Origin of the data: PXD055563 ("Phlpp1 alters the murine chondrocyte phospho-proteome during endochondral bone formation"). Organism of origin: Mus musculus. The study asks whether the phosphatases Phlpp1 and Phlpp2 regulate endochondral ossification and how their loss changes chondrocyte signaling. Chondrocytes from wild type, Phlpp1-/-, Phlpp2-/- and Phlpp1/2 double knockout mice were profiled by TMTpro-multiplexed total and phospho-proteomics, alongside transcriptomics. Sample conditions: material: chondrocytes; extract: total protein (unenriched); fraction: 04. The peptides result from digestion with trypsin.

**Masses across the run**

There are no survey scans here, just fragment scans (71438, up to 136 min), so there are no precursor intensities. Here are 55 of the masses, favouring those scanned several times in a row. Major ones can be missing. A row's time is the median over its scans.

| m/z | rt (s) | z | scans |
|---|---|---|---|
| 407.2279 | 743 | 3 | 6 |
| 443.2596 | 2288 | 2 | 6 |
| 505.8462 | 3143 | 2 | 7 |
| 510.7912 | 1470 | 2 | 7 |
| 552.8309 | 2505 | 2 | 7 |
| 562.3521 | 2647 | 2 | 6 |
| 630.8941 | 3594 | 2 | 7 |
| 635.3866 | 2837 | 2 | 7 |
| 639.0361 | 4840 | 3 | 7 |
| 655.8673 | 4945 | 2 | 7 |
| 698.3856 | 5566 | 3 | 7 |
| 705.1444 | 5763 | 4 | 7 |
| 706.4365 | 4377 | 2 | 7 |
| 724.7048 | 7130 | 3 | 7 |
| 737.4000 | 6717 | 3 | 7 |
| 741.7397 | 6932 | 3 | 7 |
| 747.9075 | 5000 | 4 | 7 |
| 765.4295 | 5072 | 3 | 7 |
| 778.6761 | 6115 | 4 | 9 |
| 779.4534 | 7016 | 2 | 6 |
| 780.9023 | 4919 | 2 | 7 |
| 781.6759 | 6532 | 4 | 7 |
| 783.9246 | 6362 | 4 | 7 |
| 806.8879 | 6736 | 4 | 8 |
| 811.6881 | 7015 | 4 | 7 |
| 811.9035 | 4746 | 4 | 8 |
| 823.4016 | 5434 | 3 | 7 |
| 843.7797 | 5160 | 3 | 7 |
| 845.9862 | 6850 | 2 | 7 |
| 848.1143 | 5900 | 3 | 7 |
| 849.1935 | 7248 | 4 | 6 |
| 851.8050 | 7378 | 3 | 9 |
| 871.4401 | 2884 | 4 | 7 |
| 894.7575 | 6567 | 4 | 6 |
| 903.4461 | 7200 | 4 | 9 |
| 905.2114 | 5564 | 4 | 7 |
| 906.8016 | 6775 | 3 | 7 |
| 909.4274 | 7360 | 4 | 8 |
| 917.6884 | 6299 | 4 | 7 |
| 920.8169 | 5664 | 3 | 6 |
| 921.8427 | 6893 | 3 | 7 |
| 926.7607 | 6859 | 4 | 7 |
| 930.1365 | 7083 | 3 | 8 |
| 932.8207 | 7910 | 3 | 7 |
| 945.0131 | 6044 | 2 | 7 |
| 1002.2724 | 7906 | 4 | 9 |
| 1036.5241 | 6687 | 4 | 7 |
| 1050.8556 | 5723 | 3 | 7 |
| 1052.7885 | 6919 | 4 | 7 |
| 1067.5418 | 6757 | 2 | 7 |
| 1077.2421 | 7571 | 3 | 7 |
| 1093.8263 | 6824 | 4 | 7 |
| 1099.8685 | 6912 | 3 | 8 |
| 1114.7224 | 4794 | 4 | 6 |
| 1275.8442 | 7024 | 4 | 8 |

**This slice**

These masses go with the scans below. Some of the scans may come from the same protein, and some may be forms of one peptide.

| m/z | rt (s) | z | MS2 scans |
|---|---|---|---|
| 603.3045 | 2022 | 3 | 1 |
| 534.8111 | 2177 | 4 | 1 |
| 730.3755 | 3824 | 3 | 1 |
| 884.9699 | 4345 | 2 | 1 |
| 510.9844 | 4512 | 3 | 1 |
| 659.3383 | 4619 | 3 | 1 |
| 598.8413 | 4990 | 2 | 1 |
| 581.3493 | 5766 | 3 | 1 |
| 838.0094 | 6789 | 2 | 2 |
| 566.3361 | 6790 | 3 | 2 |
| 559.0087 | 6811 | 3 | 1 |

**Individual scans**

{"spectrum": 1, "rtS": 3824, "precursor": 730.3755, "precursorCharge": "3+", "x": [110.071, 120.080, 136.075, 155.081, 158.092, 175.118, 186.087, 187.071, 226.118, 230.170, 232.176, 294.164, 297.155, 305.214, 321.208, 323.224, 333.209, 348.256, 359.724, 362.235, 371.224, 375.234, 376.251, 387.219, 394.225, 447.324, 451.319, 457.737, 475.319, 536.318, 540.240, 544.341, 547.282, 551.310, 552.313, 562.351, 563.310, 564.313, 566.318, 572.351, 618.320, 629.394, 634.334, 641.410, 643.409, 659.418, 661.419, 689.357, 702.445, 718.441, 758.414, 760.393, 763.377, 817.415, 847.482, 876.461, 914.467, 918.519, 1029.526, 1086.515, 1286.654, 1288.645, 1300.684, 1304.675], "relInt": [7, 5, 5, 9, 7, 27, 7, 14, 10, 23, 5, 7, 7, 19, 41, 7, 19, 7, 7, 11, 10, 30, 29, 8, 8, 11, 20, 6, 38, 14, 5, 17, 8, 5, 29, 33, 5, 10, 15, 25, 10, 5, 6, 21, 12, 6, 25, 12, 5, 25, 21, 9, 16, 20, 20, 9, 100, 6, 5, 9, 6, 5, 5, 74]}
Interpretation: [+304.2071]-AVSVGEAGGAGDPGAAAGDSLR
Assignment confidence: almost certain
Source protein: Nonsense-mediated mRNA decay factor SMG8 (Smg8, Q8VE18)
What each peak is:
internal PG 155.08
y(1)-NH3 158.09
y(1) 175.12
internal AGG 186.09
internal GE 187.07
internal PGA 226.12
internal PGAA 297.16
whole tag 305.21
a(1) 348.26
y(3) 375.23
b(1) 376.25
a(2) 447.32
y(10)²⁺ 457.74
b(2) 475.32
b(3)-H2O 544.34
y(5) 547.28
b(3) 562.35
y(6) 618.32
b(4)-H2O 643.41
b(4) 661.42
y(7) 689.36
b(5) 718.44
y(8) 760.39
y(9) 817.42
b(6) 847.48
y(10) 914.47
b(7) 918.52
y(12) 1086.52

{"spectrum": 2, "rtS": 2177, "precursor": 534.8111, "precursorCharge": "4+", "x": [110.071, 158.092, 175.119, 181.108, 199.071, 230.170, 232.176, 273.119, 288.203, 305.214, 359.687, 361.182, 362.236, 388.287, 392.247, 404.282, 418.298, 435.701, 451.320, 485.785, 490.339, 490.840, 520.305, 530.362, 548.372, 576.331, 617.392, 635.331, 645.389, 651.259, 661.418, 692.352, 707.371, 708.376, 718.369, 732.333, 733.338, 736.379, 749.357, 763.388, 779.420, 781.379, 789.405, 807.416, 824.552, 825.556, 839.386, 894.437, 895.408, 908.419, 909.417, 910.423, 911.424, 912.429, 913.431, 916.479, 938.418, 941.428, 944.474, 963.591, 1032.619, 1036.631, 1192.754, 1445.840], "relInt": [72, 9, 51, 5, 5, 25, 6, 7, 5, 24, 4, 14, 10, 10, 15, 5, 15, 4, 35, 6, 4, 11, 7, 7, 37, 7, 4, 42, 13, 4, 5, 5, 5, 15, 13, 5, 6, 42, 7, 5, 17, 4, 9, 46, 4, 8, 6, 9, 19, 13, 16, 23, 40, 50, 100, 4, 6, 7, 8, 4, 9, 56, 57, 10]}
Interpretation: [+304.2071]-SQDTAHPDK[+304.2071]PK[+304.2071]
Assignment confidence: almost certain
Source protein: Nonsense-mediated mRNA decay factor SMG8 (Smg8, Q8VE18)
What each peak is:
immonium H 110.07
whole tag 305.21
b(1) 392.25
y(1) 451.32
y(3)²⁺ 490.84
b(2) 520.31
y(2)-H2O 530.36
y(2) 548.37
b(3) 635.33
internal PDK[+304.2071] 645.39
b(4)-H2O 718.37
b(4) 736.38
a(5) 779.42
b(5)-H2O 789.41
b(5) 807.42
a(6) 916.48
b(6) 944.47
y(5) 1192.75

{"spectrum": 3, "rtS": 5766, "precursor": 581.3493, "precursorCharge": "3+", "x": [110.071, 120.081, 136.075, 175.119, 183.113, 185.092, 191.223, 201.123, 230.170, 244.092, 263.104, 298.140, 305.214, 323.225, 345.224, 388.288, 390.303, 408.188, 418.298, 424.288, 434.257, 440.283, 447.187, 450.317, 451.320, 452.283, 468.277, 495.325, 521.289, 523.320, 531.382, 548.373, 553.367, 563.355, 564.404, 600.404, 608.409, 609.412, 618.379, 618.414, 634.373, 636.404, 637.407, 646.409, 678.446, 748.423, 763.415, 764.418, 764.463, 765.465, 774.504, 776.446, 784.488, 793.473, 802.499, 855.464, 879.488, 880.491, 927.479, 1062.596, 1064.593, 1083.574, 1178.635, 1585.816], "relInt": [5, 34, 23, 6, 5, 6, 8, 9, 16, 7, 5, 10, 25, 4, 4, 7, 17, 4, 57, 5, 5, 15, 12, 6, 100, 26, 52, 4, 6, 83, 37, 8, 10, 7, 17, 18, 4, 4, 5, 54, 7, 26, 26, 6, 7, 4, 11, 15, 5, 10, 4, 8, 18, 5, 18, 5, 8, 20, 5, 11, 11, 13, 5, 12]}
Interpretation: [+304.2071]-IISPSFDNIK[+304.2071]
Assignment confidence: almost certain
Source protein: Polypeptide N-acetylgalactosaminyltransferase 18 (Galnt18, Q8K1B9)
What each peak is:
immonium F 120.08
internal IS-H2O 183.11
internal SP 185.09
internal IS 201.12
internal FD 263.10
whole tag 305.21
a(1) 390.30
b(1) 418.30
internal PSFD 447.19
y(1) 451.32
b(2) 531.38
y(2) 564.40
b(3)-H2O 600.40
b(3) 618.41
y(3) 678.45
a(5) 774.50
y(4)-NH3 776.45
b(5)-H2O 784.49
y(4) 793.47
b(5) 802.50
b(7) 1064.59
b(8) 1178.64

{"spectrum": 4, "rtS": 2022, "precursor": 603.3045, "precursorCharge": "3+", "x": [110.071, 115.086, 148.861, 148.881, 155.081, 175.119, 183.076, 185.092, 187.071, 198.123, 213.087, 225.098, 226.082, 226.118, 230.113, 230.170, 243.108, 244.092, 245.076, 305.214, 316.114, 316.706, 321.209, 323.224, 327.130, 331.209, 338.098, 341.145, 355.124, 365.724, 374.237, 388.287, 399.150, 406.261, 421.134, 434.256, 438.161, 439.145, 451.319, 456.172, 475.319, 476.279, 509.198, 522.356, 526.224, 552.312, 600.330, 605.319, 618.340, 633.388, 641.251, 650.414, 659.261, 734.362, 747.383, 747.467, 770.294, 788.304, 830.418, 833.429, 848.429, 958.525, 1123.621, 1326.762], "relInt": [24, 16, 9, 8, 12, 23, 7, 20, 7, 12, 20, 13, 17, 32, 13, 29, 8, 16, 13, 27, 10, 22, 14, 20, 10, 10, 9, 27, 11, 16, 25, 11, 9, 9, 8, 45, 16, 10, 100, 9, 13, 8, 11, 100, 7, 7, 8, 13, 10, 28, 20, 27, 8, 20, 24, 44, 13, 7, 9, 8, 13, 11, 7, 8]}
Interpretation: QNETADEATTPQAK[+304.2071]
Assignment confidence: almost certain
Source protein: Nucleolar and coiled-body phosphoprotein 1 (Nolc1, E9Q5C9)
What each peak is:
b(2)-H2O 225.10
b(2)-NH3 226.08
b(2) 243.11
whole tag 305.21
internal ADE 316.11
b(3)-NH3 355.12
y(4)-NH3²⁺ 365.72
y(4)²⁺ 374.24
y(1) 451.32
b(4)-NH3 456.17
y(2) 522.36
b(5)-H2O 526.22
y(3)-NH3 633.39
b(6)-H2O 641.25
y(3) 650.41
b(6) 659.26
y(4) 747.47
b(7)-H2O 770.29
b(7) 788.30

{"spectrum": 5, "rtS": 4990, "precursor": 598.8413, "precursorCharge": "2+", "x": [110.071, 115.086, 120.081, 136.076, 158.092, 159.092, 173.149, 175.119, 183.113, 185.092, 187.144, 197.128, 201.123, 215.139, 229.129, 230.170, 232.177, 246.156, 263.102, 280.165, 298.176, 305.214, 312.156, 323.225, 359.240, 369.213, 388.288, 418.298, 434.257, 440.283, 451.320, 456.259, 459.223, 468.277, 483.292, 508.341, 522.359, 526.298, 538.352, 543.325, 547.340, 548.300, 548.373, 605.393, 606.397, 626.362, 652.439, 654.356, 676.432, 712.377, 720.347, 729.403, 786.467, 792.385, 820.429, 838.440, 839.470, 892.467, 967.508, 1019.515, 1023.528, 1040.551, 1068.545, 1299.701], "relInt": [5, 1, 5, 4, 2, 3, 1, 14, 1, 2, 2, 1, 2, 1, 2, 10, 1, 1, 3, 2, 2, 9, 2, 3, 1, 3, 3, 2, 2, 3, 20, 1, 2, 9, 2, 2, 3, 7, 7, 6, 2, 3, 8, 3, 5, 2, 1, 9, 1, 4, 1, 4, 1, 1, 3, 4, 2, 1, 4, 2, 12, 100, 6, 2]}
Interpretation: [+304.2071]-YWPSLAR
Assignment confidence: almost certain
Source protein: Nuclear pore complex protein Nup133 (Nup133, Q8R0G9)
What each peak is:
immonium Y 136.08
y(1)-NH3 158.09
immonium W 159.09
y(1) 175.12
y(2)-NH3 229.13
y(2) 246.16
internal PSL-H2O 280.17
internal PSL 298.18
whole tag 305.21
y(3) 359.24
internal PSLA 369.21
a(1) 440.28
b(1) 468.28
y(5)-NH3 526.30
y(5) 543.33
a(2) 626.36
b(2) 654.36
y(6)-NH3 712.38
y(6) 729.40
b(4)-H2O 820.43
b(4) 838.44

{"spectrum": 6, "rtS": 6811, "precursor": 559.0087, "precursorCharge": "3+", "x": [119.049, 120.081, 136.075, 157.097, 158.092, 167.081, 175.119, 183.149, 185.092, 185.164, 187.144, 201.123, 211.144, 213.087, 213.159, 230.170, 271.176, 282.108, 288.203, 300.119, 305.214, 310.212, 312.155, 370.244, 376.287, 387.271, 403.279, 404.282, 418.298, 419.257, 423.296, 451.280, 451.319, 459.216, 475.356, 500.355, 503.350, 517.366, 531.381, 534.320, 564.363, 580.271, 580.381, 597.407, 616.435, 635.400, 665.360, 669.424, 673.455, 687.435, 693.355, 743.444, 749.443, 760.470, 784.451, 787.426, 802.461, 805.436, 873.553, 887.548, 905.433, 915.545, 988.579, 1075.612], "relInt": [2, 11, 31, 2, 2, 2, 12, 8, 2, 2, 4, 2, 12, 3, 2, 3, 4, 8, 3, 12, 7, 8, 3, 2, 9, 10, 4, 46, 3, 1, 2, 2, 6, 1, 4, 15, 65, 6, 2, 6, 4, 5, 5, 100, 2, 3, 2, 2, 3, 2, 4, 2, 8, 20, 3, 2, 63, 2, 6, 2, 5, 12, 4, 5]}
Interpretation: [+304.2071]-VVPSDLYPLVLR
Assignment confidence: almost certain
Source protein: Nucleolar and coiled-body phosphoprotein 1 (Nolc1, E9Q5C9)
What each peak is:
immonium Y 136.08
internal PS-CO 157.10
y(1)-NH3 158.09
internal PS-H2O 167.08
y(1) 175.12
internal PL-CO 183.15
internal PS 185.09
internal LV-CO 185.16
internal PL 211.14
internal LV 213.16
y(2)-NH3 271.18
internal PSD-H2O 282.11
y(2) 288.20
internal PSD 300.12
whole tag 305.21
internal PLV 310.21
y(3)-NH3 370.24
a(1) 376.29
y(3) 387.27
b(1) 404.28
internal PLVL 423.30
a(2) 475.36
y(4) 500.36
b(2) 503.35
y(5)-NH3 580.38
y(5) 597.41
b(4)-H2O 669.42
b(4) 687.44
y(6)-NH3 743.44
y(6) 760.47
b(5)-H2O 784.45
b(5) 802.46
y(7) 873.55
a(6) 887.55
b(6) 915.55
y(8) 988.58
y(9) 1075.61

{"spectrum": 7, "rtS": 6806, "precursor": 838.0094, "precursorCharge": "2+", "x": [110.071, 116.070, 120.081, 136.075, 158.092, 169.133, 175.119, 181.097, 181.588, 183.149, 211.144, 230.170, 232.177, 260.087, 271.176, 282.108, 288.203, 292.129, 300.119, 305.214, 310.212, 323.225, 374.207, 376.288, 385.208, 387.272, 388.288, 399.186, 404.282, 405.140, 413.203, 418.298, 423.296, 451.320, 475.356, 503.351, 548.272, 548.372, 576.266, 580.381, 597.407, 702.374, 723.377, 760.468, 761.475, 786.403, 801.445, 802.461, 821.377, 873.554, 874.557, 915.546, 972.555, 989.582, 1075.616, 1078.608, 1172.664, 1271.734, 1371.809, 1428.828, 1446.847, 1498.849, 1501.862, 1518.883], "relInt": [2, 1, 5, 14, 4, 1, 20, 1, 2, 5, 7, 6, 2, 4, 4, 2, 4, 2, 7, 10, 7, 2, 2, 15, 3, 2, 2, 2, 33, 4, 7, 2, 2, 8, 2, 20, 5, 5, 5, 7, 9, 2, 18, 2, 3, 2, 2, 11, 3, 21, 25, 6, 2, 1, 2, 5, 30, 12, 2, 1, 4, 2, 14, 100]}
Same neutral mass as scan 6, in a different charge state and at about the same time. The peaks in common include that scan's b(6), y(1), y(2), y(3), y(5), y(6), y(7) and y(9).
Interpretation: [+304.2071]-VVPSDLYPLVLR
Assignment confidence: almost certain
Source protein: Nucleolar and coiled-body phosphoprotein 1 (Nolc1, E9Q5C9)
What each peak is:
immonium Y 136.08
y(1)-NH3 158.09
y(1) 175.12
internal PL-CO 183.15
internal PL 211.14
y(2)-NH3 271.18
internal PSD-H2O 282.11
y(2) 288.20
internal PSD 300.12
whole tag 305.21
internal PLV 310.21
internal LYP 374.21
a(1) 376.29
y(3) 387.27
internal VPSD 399.19
b(1) 404.28
internal PSDL 413.20
internal PLVL 423.30
a(2) 475.36
b(2) 503.35
internal PSDLY 576.27
y(5)-NH3 580.38
y(5) 597.41
y(6) 760.47
b(5) 802.46
y(7) 873.55
b(6) 915.55
y(9) 1075.62
b(7) 1078.61
y(10) 1172.66
y(11) 1271.73

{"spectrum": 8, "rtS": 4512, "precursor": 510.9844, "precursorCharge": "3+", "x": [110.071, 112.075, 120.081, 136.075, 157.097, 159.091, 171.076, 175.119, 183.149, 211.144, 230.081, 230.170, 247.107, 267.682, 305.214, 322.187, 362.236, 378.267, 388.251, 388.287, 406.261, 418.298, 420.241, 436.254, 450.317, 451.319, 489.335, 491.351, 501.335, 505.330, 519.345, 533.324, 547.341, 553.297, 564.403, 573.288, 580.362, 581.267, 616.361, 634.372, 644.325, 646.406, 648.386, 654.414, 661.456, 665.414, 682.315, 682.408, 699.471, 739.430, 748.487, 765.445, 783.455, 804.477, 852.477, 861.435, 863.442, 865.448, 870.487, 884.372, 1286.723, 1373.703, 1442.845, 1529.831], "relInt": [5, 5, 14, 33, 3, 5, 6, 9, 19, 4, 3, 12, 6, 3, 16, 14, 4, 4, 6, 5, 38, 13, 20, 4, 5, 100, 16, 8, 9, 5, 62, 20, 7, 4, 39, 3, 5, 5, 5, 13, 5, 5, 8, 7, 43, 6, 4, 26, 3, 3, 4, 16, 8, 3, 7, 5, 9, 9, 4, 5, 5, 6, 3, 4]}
Interpretation: [+304.2071]-TIYTSPIK[+304.2071]
Assignment confidence: almost certain
Source protein: Superkiller complex protein 2 (Skic2, Q6NZR5)
What each peak is:
immonium Y 136.08
internal PI-CO 183.15
internal PI 211.14
whole tag 305.21
a(1) 378.27
b(1) 406.26
y(1) 451.32
a(2) 491.35
b(2)-H2O 501.34
b(2) 519.35
y(2) 564.40
a(3) 654.41
y(3) 661.46
b(3) 682.41
y(4) 748.49
b(4)-H2O 765.45
b(4) 783.46
b(5)-H2O 852.48
b(5) 870.49

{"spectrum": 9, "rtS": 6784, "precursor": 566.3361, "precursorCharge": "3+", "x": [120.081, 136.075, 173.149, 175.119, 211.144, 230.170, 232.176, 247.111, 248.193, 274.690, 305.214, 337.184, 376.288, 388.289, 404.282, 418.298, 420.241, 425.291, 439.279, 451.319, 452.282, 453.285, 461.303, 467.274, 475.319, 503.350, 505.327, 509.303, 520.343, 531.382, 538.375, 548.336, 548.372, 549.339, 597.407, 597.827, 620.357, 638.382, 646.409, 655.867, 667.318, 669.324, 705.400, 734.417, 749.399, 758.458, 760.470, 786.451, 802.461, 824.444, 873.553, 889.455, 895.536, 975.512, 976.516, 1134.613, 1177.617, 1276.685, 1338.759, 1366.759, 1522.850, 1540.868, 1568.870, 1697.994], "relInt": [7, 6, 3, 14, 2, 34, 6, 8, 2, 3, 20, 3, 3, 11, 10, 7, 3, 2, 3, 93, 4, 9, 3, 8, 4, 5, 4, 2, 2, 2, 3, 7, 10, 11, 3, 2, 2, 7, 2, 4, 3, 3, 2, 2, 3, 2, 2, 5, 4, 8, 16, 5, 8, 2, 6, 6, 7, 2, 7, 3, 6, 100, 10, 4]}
Interpretation: [+304.2071]-VVPSDLYPLVLR with a sodium ion in place of a proton (+21.982 Da); the site is not settled
Assignment confidence: about even
Source protein: Nucleolar and coiled-body phosphoprotein 1 (Nolc1, E9Q5C9), if the peptide is right
What each peak is:
immonium Y 136.08
y(1) 175.12
whole tag 305.21
a(1) 376.29
b(1) 404.28
b(2) 503.35
y(5) 597.41
y(10)²⁺ 597.83
y(6) 760.47
b(5) 824.44
y(7) 873.55
y(10)-NH3 1177.62
y(11)-NH3 1276.69

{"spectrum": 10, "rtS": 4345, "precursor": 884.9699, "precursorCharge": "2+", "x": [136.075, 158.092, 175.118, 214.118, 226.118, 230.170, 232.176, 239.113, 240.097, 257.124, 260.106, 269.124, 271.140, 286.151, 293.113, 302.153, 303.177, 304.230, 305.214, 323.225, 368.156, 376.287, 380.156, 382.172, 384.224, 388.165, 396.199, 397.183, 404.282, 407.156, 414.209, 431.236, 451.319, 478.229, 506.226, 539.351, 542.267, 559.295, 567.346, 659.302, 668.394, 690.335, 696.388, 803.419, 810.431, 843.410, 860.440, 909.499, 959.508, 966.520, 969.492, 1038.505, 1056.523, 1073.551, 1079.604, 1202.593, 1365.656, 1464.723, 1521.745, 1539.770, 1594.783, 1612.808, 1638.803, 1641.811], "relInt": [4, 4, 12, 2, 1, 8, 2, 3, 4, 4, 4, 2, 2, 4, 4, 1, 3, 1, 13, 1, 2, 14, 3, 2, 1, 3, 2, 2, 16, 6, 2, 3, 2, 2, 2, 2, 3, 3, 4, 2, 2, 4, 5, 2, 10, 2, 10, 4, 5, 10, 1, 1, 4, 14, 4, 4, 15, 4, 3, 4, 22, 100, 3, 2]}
Interpretation: [+304.2071]-VYENVGLMQQQR
Assignment confidence: almost certain
Source protein: Tyrosine-protein phosphatase non-receptor type 11 (Ptpn11, P35235)
What each peak is:
immonium Y 136.08
y(1)-NH3 158.09
y(1) 175.12
internal NV 214.12
internal QQ 257.12
internal MQ 260.11
internal NVG 271.14
y(2)-NH3 286.15
internal YE 293.11
internal GLM 302.15
y(2) 303.18
whole tag 305.21
a(1) 376.29
internal NVGL 384.22
internal MQQ 388.17
b(1) 404.28
internal YEN 407.16
y(3)-NH3 414.21
y(3) 431.24
internal YENV 506.23
a(2) 539.35
y(4)-NH3 542.27
y(4) 559.30
b(2) 567.35
a(3) 668.39
y(5) 690.34
b(3) 696.39
y(6) 803.42
b(4) 810.43
y(7)-NH3 843.41
y(7) 860.44
b(5) 909.50
y(8) 959.51
b(6) 966.52
y(9)-NH3 1056.52
y(9) 1073.55
b(7) 1079.60
y(10) 1202.59
y(11) 1365.66

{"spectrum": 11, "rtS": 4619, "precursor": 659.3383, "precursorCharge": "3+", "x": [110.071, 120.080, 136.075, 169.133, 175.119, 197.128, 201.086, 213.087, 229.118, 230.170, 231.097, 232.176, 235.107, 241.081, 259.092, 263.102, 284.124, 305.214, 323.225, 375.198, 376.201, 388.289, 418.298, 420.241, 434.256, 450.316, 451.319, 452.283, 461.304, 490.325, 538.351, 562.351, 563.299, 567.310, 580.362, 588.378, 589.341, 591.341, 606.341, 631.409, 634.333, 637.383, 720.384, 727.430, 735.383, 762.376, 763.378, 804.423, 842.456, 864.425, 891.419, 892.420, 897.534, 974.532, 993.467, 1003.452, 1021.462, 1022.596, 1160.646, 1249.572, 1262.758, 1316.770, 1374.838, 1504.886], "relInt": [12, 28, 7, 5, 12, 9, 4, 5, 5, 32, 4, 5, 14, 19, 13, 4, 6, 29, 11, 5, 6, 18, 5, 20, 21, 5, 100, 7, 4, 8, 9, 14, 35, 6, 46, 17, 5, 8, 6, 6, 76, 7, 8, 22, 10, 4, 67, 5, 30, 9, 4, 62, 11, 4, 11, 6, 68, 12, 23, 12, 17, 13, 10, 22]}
Interpretation: [+304.2071]-EEAEEEIDFEK[+304.2071]
Assignment confidence: almost certain
Source protein: Superkiller complex protein 2 (Skic2, Q6NZR5)
What each peak is:
immonium F 120.08
internal EA 201.09
internal ID 229.12
internal EE-CO 231.10
internal DF-CO 235.11
internal EE-H2O 241.08
internal EE 259.09
internal DF 263.10
whole tag 305.21
b(1) 434.26
y(1) 451.32
y(2)-H2O 562.35
b(2) 563.30
y(2) 580.36
a(3) 606.34
b(3) 634.33
y(3) 727.43
a(4) 735.38
b(4) 763.38
y(4) 842.46
a(5) 864.43
b(5) 892.42
a(6) 993.47
b(6)-H2O 1003.45
b(6) 1021.46
b(8) 1249.57

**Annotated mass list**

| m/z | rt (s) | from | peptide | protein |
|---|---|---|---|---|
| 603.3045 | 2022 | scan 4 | QNETADEATTPQAK[+304.2071] | Nolc1 |
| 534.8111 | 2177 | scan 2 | [+304.2071]-SQDTAHPDK[+304.2071]PK[+304.2071] | Smg8 |
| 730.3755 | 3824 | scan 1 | [+304.2071]-AVSVGEAGGAGDPGAAAGDSLR | Smg8 |
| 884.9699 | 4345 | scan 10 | [+304.2071]-VYENVGLMQQQR | Ptpn11 |
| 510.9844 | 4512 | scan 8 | [+304.2071]-TIYTSPIK[+304.2071] | Skic2 |
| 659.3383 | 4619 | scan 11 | [+304.2071]-EEAEEEIDFEK[+304.2071] | Skic2 |
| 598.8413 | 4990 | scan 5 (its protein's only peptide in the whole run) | [+304.2071]-YWPSLAR | Nup133 (rests on one peptide) |
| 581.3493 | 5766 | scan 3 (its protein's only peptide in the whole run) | [+304.2071]-IISPSFDNIK[+304.2071] | Galnt18 (rests on one peptide) |
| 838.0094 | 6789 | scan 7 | [+304.2071]-VVPSDLYPLVLR | Nolc1 |
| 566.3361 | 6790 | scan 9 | [+304.2071]-VVPSDLYPLVLR with a sodium ion in place of a proton (+21.982 Da); the site is not settled (only a guess) | Nolc1, if the peptide is right |
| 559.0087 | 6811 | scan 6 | [+304.2071]-VVPSDLYPLVLR | Nolc1 |

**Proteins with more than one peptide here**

- Scans 1 and 2: 2 peptides of Nonsense-mediated mRNA decay factor SMG8 (Smg8, Q8VE18). These scans cover residues 96-117 and 282-292 of its 991 residues.
- Scans 4, 6 and 7: 2 peptides of Nucleolar and coiled-body phosphoprotein 1 (Nolc1, E9Q5C9). These scans cover residues 9-20 and 591-604 of its 702 residues. Scan 9 may belong here too.
- Scans 8 and 11: 2 peptides of Superkiller complex protein 2 (Skic2, Q6NZR5). These scans cover residues 171-181 and 353-360 of its 1244 residues.